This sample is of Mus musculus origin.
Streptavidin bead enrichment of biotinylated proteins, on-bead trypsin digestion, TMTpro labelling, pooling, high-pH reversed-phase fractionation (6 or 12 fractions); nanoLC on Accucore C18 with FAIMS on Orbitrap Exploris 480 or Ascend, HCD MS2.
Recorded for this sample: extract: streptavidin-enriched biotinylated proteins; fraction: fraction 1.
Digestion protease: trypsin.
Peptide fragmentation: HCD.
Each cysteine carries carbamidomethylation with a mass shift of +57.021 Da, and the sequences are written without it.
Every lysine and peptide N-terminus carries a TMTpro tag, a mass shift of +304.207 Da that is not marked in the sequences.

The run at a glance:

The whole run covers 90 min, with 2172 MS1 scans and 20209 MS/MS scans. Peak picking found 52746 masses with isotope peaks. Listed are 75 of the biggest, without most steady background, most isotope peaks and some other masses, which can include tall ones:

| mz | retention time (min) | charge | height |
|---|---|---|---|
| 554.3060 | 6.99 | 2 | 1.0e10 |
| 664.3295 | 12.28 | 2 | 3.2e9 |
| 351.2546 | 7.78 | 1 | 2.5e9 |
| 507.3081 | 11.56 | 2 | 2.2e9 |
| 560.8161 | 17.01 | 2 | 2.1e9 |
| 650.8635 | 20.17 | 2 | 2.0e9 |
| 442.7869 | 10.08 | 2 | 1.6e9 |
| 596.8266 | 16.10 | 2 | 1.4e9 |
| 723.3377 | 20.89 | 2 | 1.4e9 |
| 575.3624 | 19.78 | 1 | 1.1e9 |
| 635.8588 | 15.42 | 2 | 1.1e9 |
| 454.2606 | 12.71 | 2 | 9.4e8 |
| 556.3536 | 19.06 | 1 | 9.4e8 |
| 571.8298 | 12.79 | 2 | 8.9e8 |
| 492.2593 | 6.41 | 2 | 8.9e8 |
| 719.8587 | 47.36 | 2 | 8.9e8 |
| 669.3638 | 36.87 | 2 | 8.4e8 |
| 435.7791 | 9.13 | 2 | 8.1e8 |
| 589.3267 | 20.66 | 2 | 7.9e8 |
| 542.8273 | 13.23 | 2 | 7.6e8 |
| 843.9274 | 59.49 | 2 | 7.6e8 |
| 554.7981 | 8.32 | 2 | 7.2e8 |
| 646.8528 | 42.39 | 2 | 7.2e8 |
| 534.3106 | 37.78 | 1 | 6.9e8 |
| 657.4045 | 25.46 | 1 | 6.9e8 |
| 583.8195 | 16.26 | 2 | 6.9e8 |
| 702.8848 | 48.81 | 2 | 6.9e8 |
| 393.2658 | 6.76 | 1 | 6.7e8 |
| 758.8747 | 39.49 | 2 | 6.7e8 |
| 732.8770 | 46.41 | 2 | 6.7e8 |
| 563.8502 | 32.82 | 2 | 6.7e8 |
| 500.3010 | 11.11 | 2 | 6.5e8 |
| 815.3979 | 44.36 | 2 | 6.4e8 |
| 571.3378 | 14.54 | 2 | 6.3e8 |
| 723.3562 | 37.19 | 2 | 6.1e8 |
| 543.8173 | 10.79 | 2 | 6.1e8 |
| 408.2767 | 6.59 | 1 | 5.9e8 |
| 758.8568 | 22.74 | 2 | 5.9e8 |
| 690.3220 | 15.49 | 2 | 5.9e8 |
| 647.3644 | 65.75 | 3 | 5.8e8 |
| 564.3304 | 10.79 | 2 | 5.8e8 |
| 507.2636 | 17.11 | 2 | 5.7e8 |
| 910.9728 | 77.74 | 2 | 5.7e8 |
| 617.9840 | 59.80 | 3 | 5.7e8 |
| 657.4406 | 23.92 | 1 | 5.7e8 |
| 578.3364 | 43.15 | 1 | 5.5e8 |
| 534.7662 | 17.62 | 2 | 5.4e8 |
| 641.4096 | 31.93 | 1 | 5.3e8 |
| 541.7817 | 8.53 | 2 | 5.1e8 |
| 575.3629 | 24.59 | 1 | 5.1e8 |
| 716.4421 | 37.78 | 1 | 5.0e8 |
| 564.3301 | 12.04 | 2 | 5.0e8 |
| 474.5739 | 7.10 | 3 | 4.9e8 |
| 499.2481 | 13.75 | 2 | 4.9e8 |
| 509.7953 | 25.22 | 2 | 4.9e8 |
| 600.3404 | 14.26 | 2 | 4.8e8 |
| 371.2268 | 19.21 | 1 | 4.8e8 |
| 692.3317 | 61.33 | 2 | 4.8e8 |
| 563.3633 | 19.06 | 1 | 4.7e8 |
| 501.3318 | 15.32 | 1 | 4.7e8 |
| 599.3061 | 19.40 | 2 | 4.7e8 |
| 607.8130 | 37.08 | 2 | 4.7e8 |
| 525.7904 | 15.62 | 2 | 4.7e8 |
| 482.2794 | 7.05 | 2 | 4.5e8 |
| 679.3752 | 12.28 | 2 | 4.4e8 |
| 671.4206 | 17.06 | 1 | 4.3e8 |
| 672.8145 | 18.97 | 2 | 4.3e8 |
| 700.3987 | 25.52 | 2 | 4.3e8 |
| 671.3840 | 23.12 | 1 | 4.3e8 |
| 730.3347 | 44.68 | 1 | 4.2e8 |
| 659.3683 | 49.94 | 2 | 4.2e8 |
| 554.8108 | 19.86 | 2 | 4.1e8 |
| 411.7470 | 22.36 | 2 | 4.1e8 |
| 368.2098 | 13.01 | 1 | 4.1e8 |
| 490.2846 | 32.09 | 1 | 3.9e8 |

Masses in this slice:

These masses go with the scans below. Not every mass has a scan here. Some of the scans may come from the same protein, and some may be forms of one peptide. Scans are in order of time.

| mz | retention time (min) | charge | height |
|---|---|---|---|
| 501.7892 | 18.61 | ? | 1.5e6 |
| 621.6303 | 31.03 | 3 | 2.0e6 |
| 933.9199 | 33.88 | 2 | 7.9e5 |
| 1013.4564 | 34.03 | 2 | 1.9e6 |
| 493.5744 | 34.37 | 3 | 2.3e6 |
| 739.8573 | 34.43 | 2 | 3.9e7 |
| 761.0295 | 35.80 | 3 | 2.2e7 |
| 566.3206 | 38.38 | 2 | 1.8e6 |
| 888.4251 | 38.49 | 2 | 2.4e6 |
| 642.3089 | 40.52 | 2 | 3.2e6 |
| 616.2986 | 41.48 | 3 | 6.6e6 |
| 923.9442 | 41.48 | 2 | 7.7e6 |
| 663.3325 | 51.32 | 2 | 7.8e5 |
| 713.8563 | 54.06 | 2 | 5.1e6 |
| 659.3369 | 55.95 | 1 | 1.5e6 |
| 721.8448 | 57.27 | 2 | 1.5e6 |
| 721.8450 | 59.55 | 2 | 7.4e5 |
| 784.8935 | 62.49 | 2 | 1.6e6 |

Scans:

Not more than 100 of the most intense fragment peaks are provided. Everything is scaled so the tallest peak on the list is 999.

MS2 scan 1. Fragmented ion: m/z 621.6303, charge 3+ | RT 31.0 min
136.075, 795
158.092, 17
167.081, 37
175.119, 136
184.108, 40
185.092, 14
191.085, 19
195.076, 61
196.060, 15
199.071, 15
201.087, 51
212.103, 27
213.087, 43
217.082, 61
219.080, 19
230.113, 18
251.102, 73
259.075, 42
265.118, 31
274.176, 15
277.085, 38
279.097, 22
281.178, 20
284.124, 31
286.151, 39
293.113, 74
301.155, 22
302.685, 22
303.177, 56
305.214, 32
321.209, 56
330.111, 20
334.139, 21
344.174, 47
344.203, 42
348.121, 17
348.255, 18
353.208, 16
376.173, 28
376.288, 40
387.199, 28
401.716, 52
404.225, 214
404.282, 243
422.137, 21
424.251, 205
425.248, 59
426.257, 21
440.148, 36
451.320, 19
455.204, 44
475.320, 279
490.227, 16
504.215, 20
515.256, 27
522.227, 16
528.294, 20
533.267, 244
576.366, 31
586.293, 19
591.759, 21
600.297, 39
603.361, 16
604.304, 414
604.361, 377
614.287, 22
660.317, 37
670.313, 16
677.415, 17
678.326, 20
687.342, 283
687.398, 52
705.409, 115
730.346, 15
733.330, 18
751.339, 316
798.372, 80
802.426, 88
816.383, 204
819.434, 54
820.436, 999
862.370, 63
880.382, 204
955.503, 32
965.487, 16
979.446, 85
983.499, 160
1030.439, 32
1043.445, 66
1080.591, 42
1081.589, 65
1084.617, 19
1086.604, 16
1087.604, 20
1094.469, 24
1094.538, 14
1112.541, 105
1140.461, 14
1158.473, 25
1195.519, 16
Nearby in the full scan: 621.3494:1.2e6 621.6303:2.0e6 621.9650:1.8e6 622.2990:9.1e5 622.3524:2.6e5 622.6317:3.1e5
Interpreted peaks: 175.119: y1, 303.177: y2, 404.225: y3, 533.267: y4, 604.304: y5, 751.339: y6, 376.173: y6^2, 880.382: y7, 1043.445: y8, 522.227: y8^2, 1158.473: y9, 404.282: b1, 475.320: b2, 604.361: b3, 705.409: b4, 820.436: b5, 983.499: b6, 1112.541: b7, 158.092: y1-NH3, 286.151: y2-NH3, 387.199: y3-NH3, 515.256: y4-H2O, 586.293: y5-H2O, 687.342: y6-CH4SO, 733.330: y6-H2O, 344.174: y6-CH4SO^2, 816.383: y7-CH4SO, 862.370: y7-H2O, 979.446: y8-CH4SO, 490.227: y8-CH4SO^2, 1094.469: y9-CH4SO, 1140.461: y9-H2O, 1195.519: y10-CH4SO, 687.398: b4-H2O, 802.426: b5-H2O, 965.487: b6-H2O, 1094.538: b7-H2O, 376.288: a1, 576.366: a3, 677.415: a4, 955.503: a6, 600.297: precursor-CH4SO^3, 191.085: internal-M(ox)A-CO, 199.071: internal-TD-H2O, 201.087: internal-AE, 212.103: internal-TQ-H2O, 217.082: internal-TD, 219.080: internal-M(ox)A, 230.113: internal-TQ, 251.102: internal-DY-CO, 259.075: internal-EM(ox)-H2O, 265.118: internal-YE-CO, 277.085: internal-EM(ox), 279.097: internal-DY, 293.113: internal-YE, 330.111: internal-EM(ox)A-H2O, 348.121: internal-EM(ox)A, 422.137: internal-YEM(ox)-H2O, 440.148: internal-YEM(ox), 136.075: imm. Y, 305.214: cleaved tag
Putative peptide: VAETDYEM(ox)AETQR
Confidence in the match: confident, 99%
Source protein: a variant or close relative of Neurofibromin (Nf1, Q04690)

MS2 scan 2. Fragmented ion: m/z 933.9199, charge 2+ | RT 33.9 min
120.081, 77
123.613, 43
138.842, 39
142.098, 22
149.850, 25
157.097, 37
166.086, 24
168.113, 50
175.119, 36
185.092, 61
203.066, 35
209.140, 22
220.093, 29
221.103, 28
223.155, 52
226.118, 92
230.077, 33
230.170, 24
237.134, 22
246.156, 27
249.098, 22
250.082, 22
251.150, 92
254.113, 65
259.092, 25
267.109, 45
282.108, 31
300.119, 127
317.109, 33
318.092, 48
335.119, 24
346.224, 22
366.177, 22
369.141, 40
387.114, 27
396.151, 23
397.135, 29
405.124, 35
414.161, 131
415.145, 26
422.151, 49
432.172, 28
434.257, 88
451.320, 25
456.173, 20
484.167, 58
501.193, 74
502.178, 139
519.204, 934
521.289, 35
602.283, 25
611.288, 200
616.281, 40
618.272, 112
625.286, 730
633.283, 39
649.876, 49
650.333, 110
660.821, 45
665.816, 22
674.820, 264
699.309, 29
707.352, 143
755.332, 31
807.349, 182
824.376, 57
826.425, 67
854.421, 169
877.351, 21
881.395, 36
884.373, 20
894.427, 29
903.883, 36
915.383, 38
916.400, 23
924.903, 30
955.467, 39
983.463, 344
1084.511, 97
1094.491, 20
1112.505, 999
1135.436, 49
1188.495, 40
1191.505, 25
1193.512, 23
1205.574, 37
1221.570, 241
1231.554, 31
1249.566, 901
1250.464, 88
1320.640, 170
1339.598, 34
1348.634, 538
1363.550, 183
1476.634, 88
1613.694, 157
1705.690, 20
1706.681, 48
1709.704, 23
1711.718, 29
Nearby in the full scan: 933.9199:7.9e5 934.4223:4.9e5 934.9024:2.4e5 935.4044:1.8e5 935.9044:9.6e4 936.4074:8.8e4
Interpreted peaks: 220.093: y2, 335.119: y3, 422.151: y4, 519.204: y5, 618.272: y6, 755.332: y7, 884.373: y8, 434.257: b1, 521.289: b2, 650.333: b3, 707.352: b4, 854.421: b5, 983.463: b6, 1112.505: b7, 1249.566: b8, 625.286: b8^2, 1348.634: b9, 674.820: b9^2, 824.376: b12^2, 881.395: b13^2, 203.066: y2-NH3, 317.109: y3-H2O, 318.092: y3-NH3, 405.124: y4-NH3, 501.193: y5-H2O, 502.178: y5-NH3, 1094.491: b7-H2O, 1231.554: b8-H2O, 616.281: b8-H2O^2, 665.816: b9-H2O^2, 826.425: a5, 955.467: a6, 1084.511: a7, 1221.570: a8, 1320.640: a9, 157.097: internal-PS-CO, 185.092: internal-PS, 209.140: internal-HV-CO, 230.077: internal-DN, 237.134: internal-HV, 249.098: internal-EH-H2O, 259.092: internal-EE, 267.109: internal-EH, 282.108: internal-PSD-H2O, 300.119: internal-PSD, 366.177: internal-EHV, 396.151: internal-EEH, 414.161: internal-PSDN, 120.081: imm. F
Putative peptide: ESEGFEEHVPSDNS
Confidence in the match: confident, 99%
Source protein: Protein yippee-like 5 (Ypel5, P62700)

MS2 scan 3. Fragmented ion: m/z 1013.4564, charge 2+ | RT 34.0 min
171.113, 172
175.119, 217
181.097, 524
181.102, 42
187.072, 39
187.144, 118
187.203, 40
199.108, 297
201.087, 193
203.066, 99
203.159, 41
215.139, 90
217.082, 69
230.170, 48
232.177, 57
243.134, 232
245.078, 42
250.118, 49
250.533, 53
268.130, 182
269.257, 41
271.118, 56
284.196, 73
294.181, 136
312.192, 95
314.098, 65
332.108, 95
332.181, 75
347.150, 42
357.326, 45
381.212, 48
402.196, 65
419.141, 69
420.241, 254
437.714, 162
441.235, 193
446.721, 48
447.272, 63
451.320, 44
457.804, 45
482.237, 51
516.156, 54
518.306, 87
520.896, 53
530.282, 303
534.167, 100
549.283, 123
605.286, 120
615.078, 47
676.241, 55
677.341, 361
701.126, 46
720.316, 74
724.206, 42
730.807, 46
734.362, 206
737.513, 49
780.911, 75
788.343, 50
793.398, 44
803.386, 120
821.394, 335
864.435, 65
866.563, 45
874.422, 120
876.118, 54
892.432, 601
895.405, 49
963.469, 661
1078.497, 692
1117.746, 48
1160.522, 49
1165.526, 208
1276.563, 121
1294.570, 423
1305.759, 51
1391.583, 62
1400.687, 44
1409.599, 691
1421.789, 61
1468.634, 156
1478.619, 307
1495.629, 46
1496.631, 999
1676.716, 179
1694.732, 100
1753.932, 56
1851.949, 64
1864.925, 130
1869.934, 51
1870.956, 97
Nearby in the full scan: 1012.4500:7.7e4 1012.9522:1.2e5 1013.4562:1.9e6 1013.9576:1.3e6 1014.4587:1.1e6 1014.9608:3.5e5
Interpreted peaks: 332.181: y3, 530.282: y5, 420.241: b1, 549.283: b2, 677.341: b3, 734.362: b4, 821.394: b5, 892.432: b6, 963.469: b7, 1078.497: b8, 1165.526: b9, 1294.570: b10, 1409.599: b11, 1496.631: b12, 1694.732: b14, 201.087: y2-H2O, 803.386: b5-H2O, 874.422: b6-H2O, 1276.563: b10-H2O, 1391.583: b11-H2O, 1478.619: b12-H2O, 1676.716: b14-H2O, 793.398: a5, 864.435: a6, 1468.634: a12, 171.113: internal-PT-CO, 181.097: internal-PT-H2O, 187.072: internal-AD, 187.144: internal-TI-CO, 199.108: internal-PT, 203.066: internal-DS, 215.139: internal-TI, 217.082: internal-SE, 243.134: internal-IE, 245.078: internal-ED, 294.181: internal-PTI-H2O, 312.192: internal-PTI, 314.098: internal-DSE-H2O, 332.108: internal-DSE, 419.141: internal-SEDS, 441.235: internal-PTIE
Putative peptide: DEQGSAADSEDSPTIEA
Confidence in the match: confident, 99%
Source protein: Delta-aminolevulinic acid dehydratase (Alad, P10518)

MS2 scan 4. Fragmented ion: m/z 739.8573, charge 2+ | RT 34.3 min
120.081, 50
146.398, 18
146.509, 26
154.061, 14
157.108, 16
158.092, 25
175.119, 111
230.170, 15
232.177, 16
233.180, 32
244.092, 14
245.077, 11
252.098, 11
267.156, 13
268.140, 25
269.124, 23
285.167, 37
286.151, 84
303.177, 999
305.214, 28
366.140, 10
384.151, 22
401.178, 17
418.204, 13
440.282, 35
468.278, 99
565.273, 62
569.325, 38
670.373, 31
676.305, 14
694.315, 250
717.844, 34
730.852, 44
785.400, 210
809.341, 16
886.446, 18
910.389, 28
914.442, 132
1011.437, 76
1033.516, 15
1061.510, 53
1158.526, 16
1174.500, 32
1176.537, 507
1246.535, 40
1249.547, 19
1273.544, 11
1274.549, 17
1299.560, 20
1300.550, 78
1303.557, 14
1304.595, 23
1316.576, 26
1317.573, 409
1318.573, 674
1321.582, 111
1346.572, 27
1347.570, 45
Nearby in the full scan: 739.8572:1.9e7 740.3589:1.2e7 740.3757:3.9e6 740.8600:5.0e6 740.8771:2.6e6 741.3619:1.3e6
Interpreted peaks: 175.119: y1, 303.177: y2, 418.204: y3, 565.273: y4, 694.315: y5, 809.341: y6, 910.389: y7, 1011.437: y8, 468.278: b1, 569.325: b2, 670.373: b3, 785.400: b4, 914.442: b5, 1061.510: b6, 1176.537: b7, 1304.595: b8, 157.108: y1-H2O, 158.092: y1-NH3, 285.167: y2-H2O, 286.151: y2-NH3, 401.178: y3-NH3, 676.305: y5-H2O, 1158.526: b7-H2O, 440.282: a1, 886.446: a5, 1033.516: a6, 730.852: precursor-H2O^2, 244.092: internal-DQ, 245.077: internal-DE, 120.081: imm. F, 305.214: cleaved tag
Putative peptide: YTTDEFDQR
Confidence in the match: confident, 99%
Source protein: Neurofibromin (Nf1, Q04690)

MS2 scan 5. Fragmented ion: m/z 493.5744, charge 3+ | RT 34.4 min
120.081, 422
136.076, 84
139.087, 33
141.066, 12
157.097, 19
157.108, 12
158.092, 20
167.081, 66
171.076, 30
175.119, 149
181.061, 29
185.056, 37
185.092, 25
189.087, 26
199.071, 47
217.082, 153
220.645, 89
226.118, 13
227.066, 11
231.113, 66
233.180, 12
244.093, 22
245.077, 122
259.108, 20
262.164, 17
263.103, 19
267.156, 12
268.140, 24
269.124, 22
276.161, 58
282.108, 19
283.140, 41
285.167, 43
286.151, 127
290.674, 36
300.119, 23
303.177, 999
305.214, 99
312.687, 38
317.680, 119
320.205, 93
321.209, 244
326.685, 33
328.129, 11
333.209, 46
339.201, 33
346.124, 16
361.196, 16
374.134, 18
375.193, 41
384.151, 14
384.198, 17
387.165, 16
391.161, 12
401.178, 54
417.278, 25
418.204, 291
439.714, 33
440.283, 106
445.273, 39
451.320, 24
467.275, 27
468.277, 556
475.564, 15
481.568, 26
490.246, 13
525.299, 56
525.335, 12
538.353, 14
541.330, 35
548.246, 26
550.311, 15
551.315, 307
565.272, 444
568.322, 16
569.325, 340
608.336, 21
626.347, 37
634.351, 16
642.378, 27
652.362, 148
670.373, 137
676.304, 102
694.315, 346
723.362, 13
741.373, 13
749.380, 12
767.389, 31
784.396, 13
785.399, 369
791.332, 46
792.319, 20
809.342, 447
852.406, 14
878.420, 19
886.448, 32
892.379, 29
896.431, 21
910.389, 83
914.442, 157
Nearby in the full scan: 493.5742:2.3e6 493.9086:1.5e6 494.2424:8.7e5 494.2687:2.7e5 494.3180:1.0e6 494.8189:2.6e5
Same neutral mass as scan 4, at another charge and at about the same time. The peaks in common include scan 4's b5, y1, y2, y3, y4, y5, y6 and y7.
Interpreted peaks: 175.119: y1, 303.177: y2, 418.204: y3, 565.272: y4, 283.140: y4^2, 694.315: y5, 809.342: y6, 910.389: y7, 468.277: b1, 569.325: b2, 670.373: b3, 785.399: b4, 914.442: b5, 157.108: y1-H2O, 158.092: y1-NH3, 285.167: y2-H2O, 286.151: y2-NH3, 401.178: y3-NH3, 548.246: y4-NH3, 676.304: y5-H2O, 791.332: y6-H2O, 792.319: y6-NH3, 892.379: y7-H2O, 551.315: b2-H2O, 652.362: b3-H2O, 767.389: b4-H2O, 896.431: b5-H2O, 440.283: a1, 541.330: a2, 642.378: a3, 886.448: a5, 189.087: internal-TD-CO, 199.071: internal-TD-H2O, 217.082: internal-TD, 227.066: internal-DE-H2O, 244.093: internal-DQ, 245.077: internal-DE, 263.103: internal-FD, 346.124: internal-TDE, 391.161: internal-FDQ, 120.081: imm. F, 136.076: imm. Y, 305.214: cleaved tag
Putative peptide: YTTDEFDQR
Confidence in the match: confident, 99%
Source protein: Neurofibromin (Nf1, Q04690)

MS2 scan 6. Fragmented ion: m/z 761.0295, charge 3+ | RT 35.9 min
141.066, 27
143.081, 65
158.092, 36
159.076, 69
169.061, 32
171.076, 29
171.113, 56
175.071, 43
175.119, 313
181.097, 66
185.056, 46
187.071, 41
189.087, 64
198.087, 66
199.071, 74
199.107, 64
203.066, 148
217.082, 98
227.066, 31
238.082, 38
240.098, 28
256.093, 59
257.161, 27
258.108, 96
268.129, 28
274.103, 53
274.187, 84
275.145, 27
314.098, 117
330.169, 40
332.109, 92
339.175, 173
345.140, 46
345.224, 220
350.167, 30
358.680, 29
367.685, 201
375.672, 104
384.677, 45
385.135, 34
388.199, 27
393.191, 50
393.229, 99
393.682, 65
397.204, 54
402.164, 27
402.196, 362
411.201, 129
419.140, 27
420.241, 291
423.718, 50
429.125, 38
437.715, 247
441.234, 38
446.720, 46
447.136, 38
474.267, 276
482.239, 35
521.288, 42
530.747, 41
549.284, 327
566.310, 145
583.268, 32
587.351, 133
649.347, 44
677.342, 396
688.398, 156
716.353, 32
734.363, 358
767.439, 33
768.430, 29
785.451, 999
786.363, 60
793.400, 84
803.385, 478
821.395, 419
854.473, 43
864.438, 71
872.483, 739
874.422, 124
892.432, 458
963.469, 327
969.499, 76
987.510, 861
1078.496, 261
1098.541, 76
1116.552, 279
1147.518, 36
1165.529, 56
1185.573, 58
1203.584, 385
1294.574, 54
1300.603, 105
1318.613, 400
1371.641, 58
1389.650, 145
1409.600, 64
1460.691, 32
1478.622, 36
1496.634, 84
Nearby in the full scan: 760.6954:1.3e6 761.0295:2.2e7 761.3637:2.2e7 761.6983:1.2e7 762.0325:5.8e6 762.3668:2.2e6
Against scan 3, the neutral mass is about 255.17 Da heavier. Recurring here: scan 3's b5, b6, b7, b8, b9, b10, b11 and b12. Moved by the same mass: that scan's y3 to 587.351 (y5 here), y5 to 785.451 (y7 here).
Interpreted peaks: 175.119: y1, 274.187: y2, 345.224: y3, 474.267: y4, 587.351: y5, 688.398: y6, 785.451: y7, 393.229: y7^2, 872.483: y8, 987.510: y9, 1116.552: y10, 1203.584: y11, 1318.613: y12, 1389.650: y13, 1460.691: y14, 420.241: b1, 549.284: b2, 677.342: b3, 734.363: b4, 821.395: b5, 892.432: b6, 963.469: b7, 1078.496: b8, 1165.529: b9, 1294.574: b10, 1409.600: b11, 1496.634: b12, 158.092: y1-NH3, 257.161: y2-NH3, 767.439: y7-H2O, 768.430: y7-NH3, 854.473: y8-H2O, 969.499: y9-H2O, 1098.541: y10-H2O, 1185.573: y11-H2O, 1300.603: y12-H2O, 1371.641: y13-H2O, 716.353: b4-H2O, 803.385: b5-H2O, 874.422: b6-H2O, 1147.518: b9-H2O, 1478.622: b12-H2O, 521.288: a2, 649.347: a3, 793.400: a5, 864.438: a6, 141.066: internal-SA-H2O, 143.081: internal-AA, 159.076: internal-SA, 171.113: internal-AV, 175.071: internal-DS-CO, 181.097: internal-PT-H2O, 185.056: internal-DS-H2O, 187.071: internal-AD, 189.087: internal-SE-CO, 199.071: internal-SE-H2O, 199.107: internal-PT, 203.066: internal-DS, 217.082: internal-SE, 240.098: internal-EQ-H2O, 256.093: internal-ADS-H2O, 258.108: internal-EQ, 274.103: internal-ADS, 314.098: internal-DSE-H2O, 332.109: internal-DSE, 345.140: internal-SAAD, 402.164: internal-EQGS, 419.140: internal-SEDS, 441.234: internal-PTIE, 447.136: internal-DSED
Putative peptide: DEQGSAADSEDSPTIEAVR
Confidence in the match: confident, 99%
Source protein: Delta-aminolevulinic acid dehydratase (Alad, P10518)

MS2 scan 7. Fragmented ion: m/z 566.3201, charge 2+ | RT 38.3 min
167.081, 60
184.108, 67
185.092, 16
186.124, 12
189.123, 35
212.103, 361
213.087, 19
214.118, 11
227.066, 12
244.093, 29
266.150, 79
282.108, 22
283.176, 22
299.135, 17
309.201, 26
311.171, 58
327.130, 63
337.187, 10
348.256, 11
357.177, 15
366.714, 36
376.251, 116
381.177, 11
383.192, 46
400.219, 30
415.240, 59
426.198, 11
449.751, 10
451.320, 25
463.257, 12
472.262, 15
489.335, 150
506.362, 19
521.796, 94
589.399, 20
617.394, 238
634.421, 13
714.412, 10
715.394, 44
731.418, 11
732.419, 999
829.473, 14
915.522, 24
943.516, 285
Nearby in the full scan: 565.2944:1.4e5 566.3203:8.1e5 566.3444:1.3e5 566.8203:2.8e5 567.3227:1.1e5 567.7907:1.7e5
Interpreted peaks: 189.123: y2, 400.219: y4, 376.251: b1, 489.335: b2, 617.394: b3, 732.419: b4, 829.473: b5, 943.516: b6, 383.192: y4-NH3, 714.412: b4-H2O, 715.394: b4-NH3, 348.256: a1, 589.399: a3, 915.522: a6, 184.108: internal-PN-CO, 185.092: internal-DP-CO, 186.124: internal-NV-CO, 212.103: internal-PN, 213.087: internal-DP, 214.118: internal-NV, 244.093: internal-QD, 311.171: internal-PNV, 327.130: internal-DPN, 357.177: internal-LQD, 426.198: internal-DPNV
Putative peptide: ALQDPNVA
Confidence in the match: confident, 99%
Source protein: Ornithine aminotransferase, mitochondrial (Oat, P29758)

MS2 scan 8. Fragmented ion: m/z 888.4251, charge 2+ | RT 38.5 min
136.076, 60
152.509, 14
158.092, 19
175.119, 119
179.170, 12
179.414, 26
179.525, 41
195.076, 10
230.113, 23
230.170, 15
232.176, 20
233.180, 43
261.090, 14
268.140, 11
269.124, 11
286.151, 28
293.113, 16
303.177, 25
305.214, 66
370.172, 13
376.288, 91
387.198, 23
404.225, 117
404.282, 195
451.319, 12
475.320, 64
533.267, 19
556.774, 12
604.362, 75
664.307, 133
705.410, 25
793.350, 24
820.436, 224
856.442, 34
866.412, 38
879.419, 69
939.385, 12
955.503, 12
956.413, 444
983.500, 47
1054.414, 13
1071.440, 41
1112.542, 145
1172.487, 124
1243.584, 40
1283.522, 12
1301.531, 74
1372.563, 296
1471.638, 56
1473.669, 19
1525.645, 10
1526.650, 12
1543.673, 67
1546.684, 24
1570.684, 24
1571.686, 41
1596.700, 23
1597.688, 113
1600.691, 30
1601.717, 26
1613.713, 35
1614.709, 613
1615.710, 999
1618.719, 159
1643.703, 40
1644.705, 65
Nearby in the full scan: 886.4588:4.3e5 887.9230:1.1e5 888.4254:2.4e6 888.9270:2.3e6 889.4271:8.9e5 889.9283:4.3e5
Interpreted peaks: 175.119: y1, 303.177: y2, 404.225: y3, 533.267: y4, 664.307: y5, 793.350: y6, 956.413: y7, 1071.440: y8, 1172.487: y9, 1301.531: y10, 1372.563: y11, 404.282: b1, 475.320: b2, 604.362: b3, 705.410: b4, 820.436: b5, 983.500: b6, 1112.542: b7, 1243.584: b8, 1473.669: b10, 1601.717: b11, 158.092: y1-NH3, 286.151: y2-NH3, 387.198: y3-NH3, 939.385: y7-NH3, 1054.414: y8-NH3, 1283.522: y10-H2O, 376.288: a1, 955.503: a6, 879.419: precursor-H2O^2, 230.113: internal-TQ, 261.090: internal-EM, 293.113: internal-YE, 136.076: imm. Y, 305.214: cleaved tag
Putative peptide: VAETDYEMETQR
Confidence in the match: confident, 99%
Source protein: Neurofibromin (Nf1, Q04690)

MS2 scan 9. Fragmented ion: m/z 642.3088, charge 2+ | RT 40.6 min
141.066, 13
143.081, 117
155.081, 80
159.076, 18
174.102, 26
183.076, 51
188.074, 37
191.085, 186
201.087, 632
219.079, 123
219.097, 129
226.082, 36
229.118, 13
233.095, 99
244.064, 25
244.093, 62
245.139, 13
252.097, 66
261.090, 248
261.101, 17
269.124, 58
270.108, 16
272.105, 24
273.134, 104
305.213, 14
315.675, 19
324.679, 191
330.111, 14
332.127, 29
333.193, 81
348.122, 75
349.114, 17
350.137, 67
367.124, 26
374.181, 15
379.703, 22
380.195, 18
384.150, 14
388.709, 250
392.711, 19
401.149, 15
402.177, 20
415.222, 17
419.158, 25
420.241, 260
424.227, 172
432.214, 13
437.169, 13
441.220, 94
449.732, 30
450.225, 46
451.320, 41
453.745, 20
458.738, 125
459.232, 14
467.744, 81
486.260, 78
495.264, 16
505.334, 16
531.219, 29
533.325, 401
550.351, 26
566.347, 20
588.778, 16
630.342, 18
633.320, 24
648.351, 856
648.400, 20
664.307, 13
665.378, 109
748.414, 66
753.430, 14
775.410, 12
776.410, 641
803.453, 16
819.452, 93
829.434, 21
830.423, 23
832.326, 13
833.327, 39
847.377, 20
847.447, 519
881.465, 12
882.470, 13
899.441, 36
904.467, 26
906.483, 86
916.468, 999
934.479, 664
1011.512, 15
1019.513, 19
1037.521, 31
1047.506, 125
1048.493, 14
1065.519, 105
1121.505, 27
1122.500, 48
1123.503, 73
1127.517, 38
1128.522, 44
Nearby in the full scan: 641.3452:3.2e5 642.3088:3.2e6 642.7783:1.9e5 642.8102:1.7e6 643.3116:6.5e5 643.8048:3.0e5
Interpreted peaks: 219.097: y2, 350.137: y3, 437.169: y4, 420.241: b1, 533.325: b2, 648.351: b3, 776.410: b4, 847.447: b5, 934.479: b6, 1065.519: b7, 201.087: y2-H2O, 332.127: y3-H2O, 419.158: y4-H2O, 630.342: b3-H2O, 829.434: b5-H2O, 830.423: b5-NH3, 916.468: b6-H2O, 1047.506: b7-H2O, 1048.493: b7-NH3, 505.334: a2, 748.414: a4, 819.452: a5, 906.483: a6, 1037.521: a7, 141.066: internal-AS-H2O, 159.076: internal-AS, 191.085: internal-SM-CO, 219.079: internal-SM, 229.118: internal-LD, 233.095: internal-ME-CO, 244.093: internal-DQ, 261.090: internal-ME, 330.111: internal-SME-H2O, 348.122: internal-SME, 305.213: cleaved tag
Putative peptide: DLDQASMEA
Confidence in the match: confident, 99%
Source protein: Neurofibromin (Nf1, Q04690)

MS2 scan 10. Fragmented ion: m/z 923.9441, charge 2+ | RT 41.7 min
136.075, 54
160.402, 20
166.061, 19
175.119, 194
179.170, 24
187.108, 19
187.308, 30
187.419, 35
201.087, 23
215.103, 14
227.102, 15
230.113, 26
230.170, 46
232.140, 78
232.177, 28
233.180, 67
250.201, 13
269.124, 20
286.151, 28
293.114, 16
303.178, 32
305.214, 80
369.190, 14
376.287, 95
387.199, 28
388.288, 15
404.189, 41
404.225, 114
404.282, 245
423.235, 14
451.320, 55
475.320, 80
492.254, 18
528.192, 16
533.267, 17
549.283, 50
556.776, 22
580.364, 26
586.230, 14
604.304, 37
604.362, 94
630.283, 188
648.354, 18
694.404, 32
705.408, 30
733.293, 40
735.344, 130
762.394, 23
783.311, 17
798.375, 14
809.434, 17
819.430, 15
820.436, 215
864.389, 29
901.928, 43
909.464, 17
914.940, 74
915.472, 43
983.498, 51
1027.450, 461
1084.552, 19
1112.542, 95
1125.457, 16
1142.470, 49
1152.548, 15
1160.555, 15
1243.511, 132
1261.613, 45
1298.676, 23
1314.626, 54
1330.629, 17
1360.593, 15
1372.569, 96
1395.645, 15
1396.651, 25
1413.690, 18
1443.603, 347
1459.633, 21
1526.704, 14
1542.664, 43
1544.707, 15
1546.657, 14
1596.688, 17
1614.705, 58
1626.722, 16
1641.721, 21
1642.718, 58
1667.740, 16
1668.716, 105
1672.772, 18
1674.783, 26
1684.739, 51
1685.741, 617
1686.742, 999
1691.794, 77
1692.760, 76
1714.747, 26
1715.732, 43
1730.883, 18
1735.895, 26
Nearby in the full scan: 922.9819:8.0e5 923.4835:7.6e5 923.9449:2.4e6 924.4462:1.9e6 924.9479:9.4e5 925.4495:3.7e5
Against scan 1, the neutral mass is about 16.00 Da lighter. Shared peaks include that scan's b5, b6, b7, y1, y2, y3, y4 and y5. Moved by the same mass: that scan's y6 to 735.344, y7 to 864.389, y8 to 1027.450, y9 to 1142.470.
Interpreted peaks: 175.119: y1, 303.178: y2, 404.225: y3, 533.267: y4, 604.304: y5, 735.344: y6, 864.389: y7, 1027.450: y8, 1142.470: y9, 1372.569: y11, 1443.603: y12, 404.282: b1, 475.320: b2, 604.362: b3, 705.408: b4, 820.436: b5, 983.498: b6, 1112.542: b7, 1314.626: b9, 1544.707: b11, 1672.772: b12, 286.151: y2-NH3, 387.199: y3-NH3, 1125.457: y9-NH3, 1526.704: b11-H2O, 376.287: a1, 1084.552: a7, 914.940: precursor-H2O^2, 201.087: internal-AE, 230.113: internal-TQ, 293.114: internal-YE, 136.075: imm. Y, 305.214: cleaved tag
Putative peptide: VAETDYEMAETQR
Confidence in the match: confident, 99%
Source protein: a variant or close relative of Neurofibromin (Nf1, Q04690)

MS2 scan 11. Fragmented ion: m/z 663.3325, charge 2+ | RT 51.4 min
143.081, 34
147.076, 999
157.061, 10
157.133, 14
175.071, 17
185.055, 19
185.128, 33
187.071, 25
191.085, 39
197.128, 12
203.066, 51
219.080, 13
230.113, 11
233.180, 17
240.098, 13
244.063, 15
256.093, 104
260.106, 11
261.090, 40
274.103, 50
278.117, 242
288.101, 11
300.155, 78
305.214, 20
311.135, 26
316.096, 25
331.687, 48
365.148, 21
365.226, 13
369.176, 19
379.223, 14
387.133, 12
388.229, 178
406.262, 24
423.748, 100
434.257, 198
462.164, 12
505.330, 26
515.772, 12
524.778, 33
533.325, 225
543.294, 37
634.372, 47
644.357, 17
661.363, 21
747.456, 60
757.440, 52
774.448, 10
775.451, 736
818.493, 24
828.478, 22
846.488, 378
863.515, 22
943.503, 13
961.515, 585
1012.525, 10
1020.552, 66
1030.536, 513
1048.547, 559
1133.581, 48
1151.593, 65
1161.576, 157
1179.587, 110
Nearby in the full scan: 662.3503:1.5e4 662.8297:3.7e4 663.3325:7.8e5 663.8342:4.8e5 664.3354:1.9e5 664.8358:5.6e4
Interpreted peaks: 147.076: y1, 278.117: y2, 365.148: y3, 434.257: b1, 533.325: b2, 775.451: b4, 846.488: b5, 961.515: b6, 1048.547: b7, 1179.587: b8, 260.106: y2-H2O, 261.090: y2-NH3, 462.164: y4-H2O, 644.357: b3-H2O, 757.440: b4-H2O, 828.478: b5-H2O, 943.503: b6-H2O, 1030.536: b7-H2O, 1161.576: b8-H2O, 406.262: a1, 505.330: a2, 634.372: a3, 747.456: a4, 818.493: a5, 1020.552: a7, 1151.593: a8, 157.133: internal-LA-CO, 175.071: internal-DS-CO, 185.055: internal-DS-H2O, 185.128: internal-LA, 187.071: internal-AD, 191.085: internal-SM-CO, 203.066: internal-DS, 219.080: internal-SM, 256.093: internal-ADS-H2O, 274.103: internal-ADS, 300.155: internal-LAD, 305.214: cleaved tag
Putative peptide: EVELADSMQ
Confidence in the match: confident, 99%
Source protein: Neurofibromin (Nf1, Q04690)

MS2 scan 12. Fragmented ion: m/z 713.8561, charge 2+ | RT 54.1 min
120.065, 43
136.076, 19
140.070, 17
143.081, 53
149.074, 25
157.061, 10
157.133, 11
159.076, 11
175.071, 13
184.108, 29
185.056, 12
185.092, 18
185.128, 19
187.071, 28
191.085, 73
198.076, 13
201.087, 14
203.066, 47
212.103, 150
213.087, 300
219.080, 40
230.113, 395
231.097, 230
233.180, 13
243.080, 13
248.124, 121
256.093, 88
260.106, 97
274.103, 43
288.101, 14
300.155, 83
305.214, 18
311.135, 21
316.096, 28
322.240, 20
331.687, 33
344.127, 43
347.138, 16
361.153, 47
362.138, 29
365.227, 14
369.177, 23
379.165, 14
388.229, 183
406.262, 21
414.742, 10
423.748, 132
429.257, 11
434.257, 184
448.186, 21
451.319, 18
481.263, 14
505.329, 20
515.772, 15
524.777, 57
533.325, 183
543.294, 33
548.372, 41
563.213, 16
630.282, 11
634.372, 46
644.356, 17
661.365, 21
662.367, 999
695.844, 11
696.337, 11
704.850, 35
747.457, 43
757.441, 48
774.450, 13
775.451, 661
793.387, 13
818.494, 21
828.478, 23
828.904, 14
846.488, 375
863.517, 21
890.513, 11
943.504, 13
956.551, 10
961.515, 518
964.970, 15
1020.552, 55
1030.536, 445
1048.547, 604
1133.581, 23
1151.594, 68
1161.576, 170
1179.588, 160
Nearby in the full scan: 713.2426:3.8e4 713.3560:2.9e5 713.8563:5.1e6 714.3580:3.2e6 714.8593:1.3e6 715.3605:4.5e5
Relative to scan 11, this peptide measures about 101.05 Da heavier. Shared peaks include scan 11's b1, b2, b4, b5, b6, b7 and b8. Moved by the same mass: that scan's y1 to 248.124 (y2 here), y2 to 379.165 (y3 here).
Interpreted peaks: 120.065: y1, 248.124: y2, 379.165: y3, 434.257: b1, 533.325: b2, 662.367: b3, 775.451: b4, 846.488: b5, 961.515: b6, 1048.547: b7, 1179.588: b8, 230.113: y2-H2O, 231.097: y2-NH3, 361.153: y3-H2O, 362.138: y3-NH3, 448.186: y4-H2O, 563.213: y5-H2O, 644.356: b3-H2O, 757.441: b4-H2O, 828.478: b5-H2O, 943.504: b6-H2O, 1030.536: b7-H2O, 1161.576: b8-H2O, 406.262: a1, 505.329: a2, 634.372: a3, 747.457: a4, 818.494: a5, 1020.552: a7, 1151.594: a8, 704.850: precursor-H2O^2, 157.133: internal-LA-CO, 159.076: internal-AD-CO, 175.071: internal-DS-CO, 185.056: internal-DS-H2O, 185.128: internal-LA, 187.071: internal-AD, 191.085: internal-SM-CO, 203.066: internal-DS, 219.080: internal-SM, 256.093: internal-ADS-H2O, 260.106: internal-MQ, 274.103: internal-ADS, 300.155: internal-LAD, 347.138: internal-SMQ, 305.214: cleaved tag
Putative peptide: EVELADSMQT
Confidence in the match: confident, 99%
Source protein: Neurofibromin (Nf1, Q04690)

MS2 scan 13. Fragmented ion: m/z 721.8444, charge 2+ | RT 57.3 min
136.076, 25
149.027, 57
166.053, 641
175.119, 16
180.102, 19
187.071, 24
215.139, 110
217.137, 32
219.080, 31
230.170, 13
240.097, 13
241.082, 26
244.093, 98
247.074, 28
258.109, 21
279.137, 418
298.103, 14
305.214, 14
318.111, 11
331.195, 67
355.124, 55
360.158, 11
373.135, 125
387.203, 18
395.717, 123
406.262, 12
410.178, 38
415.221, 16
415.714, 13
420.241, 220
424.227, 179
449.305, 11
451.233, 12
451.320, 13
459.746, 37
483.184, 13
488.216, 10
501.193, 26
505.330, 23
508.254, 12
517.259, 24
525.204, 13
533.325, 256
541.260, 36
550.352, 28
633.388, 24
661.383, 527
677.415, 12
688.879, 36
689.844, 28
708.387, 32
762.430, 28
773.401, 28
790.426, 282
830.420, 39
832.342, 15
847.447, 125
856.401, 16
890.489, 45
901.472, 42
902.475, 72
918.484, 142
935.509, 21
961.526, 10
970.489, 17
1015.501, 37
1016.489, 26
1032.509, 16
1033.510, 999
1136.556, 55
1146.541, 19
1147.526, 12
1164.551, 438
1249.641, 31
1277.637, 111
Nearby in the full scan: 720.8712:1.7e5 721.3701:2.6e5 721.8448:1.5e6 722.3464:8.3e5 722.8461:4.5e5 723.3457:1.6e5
Interpreted peaks: 166.053: y1, 279.137: y2, 410.178: y3, 525.204: y4, 420.241: b1, 533.325: b2, 661.383: b3, 790.426: b4, 847.447: b5, 918.484: b6, 1033.510: b7, 1164.551: b8, 1277.637: b9, 215.139: y2-CH4SO, 773.401: b4-NH3, 830.420: b5-NH3, 1015.501: b7-H2O, 1016.489: b7-NH3, 1146.541: b8-H2O, 1147.526: b8-NH3, 505.330: a2, 633.388: a3, 762.430: a4, 890.489: a6, 1136.556: a8, 1249.641: a9, 689.844: precursor-CH4SO^2, 187.071: internal-EG, 219.080: internal-DM-CO, 240.097: internal-QE-H2O, 244.093: internal-GAD, 247.074: internal-DM, 258.109: internal-QE, 318.111: internal-ADM, 360.158: internal-DML, 373.135: internal-EGAD, 305.214: cleaved tag
Putative peptide: DIQEGADMLM(ox)
Confidence in the match: confident, 99%
Source protein: Delta-aminolevulinic acid dehydratase (Alad, P10518)

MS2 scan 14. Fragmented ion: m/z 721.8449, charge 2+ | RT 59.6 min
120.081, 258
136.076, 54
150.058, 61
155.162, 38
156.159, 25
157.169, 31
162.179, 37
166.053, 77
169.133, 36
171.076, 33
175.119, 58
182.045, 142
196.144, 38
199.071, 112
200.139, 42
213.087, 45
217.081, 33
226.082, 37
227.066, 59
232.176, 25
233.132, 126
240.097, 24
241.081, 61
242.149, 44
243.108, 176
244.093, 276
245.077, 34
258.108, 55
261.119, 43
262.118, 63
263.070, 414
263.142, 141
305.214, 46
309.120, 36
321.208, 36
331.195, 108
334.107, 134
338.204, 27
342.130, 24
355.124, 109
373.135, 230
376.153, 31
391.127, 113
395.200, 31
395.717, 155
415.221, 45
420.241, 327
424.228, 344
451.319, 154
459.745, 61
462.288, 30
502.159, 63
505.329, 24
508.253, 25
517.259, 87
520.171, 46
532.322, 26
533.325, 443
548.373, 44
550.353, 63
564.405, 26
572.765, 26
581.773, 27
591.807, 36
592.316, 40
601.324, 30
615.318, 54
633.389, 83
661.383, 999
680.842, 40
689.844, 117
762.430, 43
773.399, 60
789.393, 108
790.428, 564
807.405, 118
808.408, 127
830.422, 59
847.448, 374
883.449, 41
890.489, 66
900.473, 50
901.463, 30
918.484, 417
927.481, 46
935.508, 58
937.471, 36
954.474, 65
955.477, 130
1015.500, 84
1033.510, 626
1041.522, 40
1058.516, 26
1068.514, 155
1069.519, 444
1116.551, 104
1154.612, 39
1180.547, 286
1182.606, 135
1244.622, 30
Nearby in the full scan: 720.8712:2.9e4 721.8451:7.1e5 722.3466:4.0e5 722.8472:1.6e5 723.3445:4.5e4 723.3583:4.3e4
Same precursor as scan 13, but 2 min later. A modification may sit on another residue here, which would move the fragments between the two sites. Shared peaks include that scan's b1, b2, b3, b4, b5, b6 and b7.
Interpreted peaks: 150.058: y1, 263.142: y2, 420.241: b1, 533.325: b2, 661.383: b3, 790.428: b4, 847.448: b5, 918.484: b6, 1033.510: b7, 1180.547: b8, 773.399: b4-NH3, 830.422: b5-NH3, 900.473: b6-H2O, 901.463: b6-NH3, 1015.500: b7-H2O, 1116.551: b8-CH4SO, 505.329: a2, 633.389: a3, 762.430: a4, 890.489: a6, 689.844: precursor-CH4SO^2, 240.097: internal-QE-H2O, 242.149: internal-IQ, 244.093: internal-GAD, 258.108: internal-QE, 263.070: internal-DM(ox), 334.107: internal-ADM(ox), 373.135: internal-EGAD, 376.153: internal-DM(ox)L, 391.127: internal-GADM(ox), 305.214: cleaved tag
Putative peptide: DIQEGADM(ox)LM
Confidence in the match: confident, 99%
Source protein: Delta-aminolevulinic acid dehydratase (Alad, P10518)

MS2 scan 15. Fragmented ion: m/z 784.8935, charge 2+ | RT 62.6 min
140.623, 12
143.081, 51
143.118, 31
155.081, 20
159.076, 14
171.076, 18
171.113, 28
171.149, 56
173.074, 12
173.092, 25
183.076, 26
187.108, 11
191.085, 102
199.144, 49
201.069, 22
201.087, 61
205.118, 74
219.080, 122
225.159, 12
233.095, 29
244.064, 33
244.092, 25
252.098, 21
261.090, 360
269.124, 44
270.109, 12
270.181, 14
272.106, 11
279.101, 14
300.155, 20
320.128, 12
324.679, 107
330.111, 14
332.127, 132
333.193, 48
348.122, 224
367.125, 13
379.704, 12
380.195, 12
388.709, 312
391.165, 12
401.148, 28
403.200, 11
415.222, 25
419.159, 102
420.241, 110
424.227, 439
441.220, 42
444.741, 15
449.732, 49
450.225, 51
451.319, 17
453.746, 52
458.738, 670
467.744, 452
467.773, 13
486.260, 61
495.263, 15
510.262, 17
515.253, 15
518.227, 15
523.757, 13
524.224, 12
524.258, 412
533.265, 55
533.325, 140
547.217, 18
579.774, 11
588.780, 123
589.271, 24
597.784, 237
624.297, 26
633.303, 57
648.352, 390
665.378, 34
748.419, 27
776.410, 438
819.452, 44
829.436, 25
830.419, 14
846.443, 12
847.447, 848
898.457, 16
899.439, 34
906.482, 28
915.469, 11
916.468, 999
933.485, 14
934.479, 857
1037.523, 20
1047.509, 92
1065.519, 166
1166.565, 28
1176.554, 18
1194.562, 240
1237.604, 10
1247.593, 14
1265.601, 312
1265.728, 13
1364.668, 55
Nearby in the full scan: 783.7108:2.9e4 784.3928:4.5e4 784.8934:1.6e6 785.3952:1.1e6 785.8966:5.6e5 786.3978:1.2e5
Compared with scan 9, the neutral mass is about 285.17 Da heavier. The peaks in common include that scan's b1, b2, b3, b4, b5, b6 and b7.
Interpreted peaks: 205.118: y2, 420.241: b1, 533.325: b2, 648.352: b3, 776.410: b4, 847.447: b5, 934.479: b6, 1065.519: b7, 1194.562: b8, 1265.601: b9, 1364.668: b10, 187.108: y2-H2O, 486.260: y5-H2O, 829.436: b5-H2O, 830.419: b5-NH3, 916.468: b6-H2O, 1047.509: b7-H2O, 1176.554: b8-H2O, 1247.593: b9-H2O, 748.419: a4, 819.452: a5, 906.482: a6, 1037.523: a7, 1166.565: a8, 1237.604: a9, 143.118: internal-AV-CO, 159.076: internal-AS, 171.113: internal-AV, 171.149: internal-VV-CO, 173.092: internal-EA-CO, 183.076: internal-EA-H2O, 191.085: internal-SM-CO, 199.144: internal-VV, 201.069: internal-SM-H2O, 201.087: internal-EA, 219.080: internal-SM, 233.095: internal-ME-CO, 244.092: internal-DQ, 261.090: internal-ME, 270.181: internal-AVV, 300.155: internal-EAV, 330.111: internal-SME-H2O, 332.127: internal-MEA, 348.122: internal-SME, 419.159: internal-ASME
Putative peptide: DLDQASMEAVVS
Confidence in the match: confident, 99%
Source protein: Neurofibromin (Nf1, Q04690)

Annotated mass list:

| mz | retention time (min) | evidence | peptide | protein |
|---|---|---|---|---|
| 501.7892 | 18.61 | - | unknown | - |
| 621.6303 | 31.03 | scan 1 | VAETDYEM(ox)AETQR | a variant or close relative of Nf1 |
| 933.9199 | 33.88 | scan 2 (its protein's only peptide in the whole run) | ESEGFEEHVPSDNS | Ypel5 (rests on one peptide) |
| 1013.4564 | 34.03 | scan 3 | DEQGSAADSEDSPTIEA | Alad |
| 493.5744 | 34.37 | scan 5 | YTTDEFDQR | Nf1 |
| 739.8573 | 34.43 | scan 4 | YTTDEFDQR | Nf1 |
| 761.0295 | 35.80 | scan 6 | DEQGSAADSEDSPTIEAVR | Alad |
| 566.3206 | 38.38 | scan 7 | ALQDPNVA | Oat |
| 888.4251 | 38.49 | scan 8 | VAETDYEMETQR | Nf1 |
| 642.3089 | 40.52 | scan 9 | DLDQASMEA | Nf1 |
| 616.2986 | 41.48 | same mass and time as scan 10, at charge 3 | VAETDYEMAETQR | a variant or close relative of Nf1 |
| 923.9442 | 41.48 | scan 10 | VAETDYEMAETQR | a variant or close relative of Nf1 |
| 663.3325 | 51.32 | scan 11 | EVELADSMQ | Nf1 |
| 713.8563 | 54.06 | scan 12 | EVELADSMQT | Nf1 |
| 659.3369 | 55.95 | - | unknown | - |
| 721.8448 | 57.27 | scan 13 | DIQEGADMLM(ox) | Alad |
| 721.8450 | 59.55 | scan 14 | DIQEGADM(ox)LM | Alad |
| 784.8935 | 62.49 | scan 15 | DLDQASMEAVVS | Nf1 |

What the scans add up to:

- Scans 1, 4, 5, 8, 9, 10, 11, 12 and 15: 7 peptides of Neurofibromin (Nf1, Q04690) or of its close relatives.
- Scans 3, 6, 13 and 14: 3 peptides of Delta-aminolevulinic acid dehydratase (Alad, P10518). These scans cover residues 88-106 and 241-250 of its 330 residues.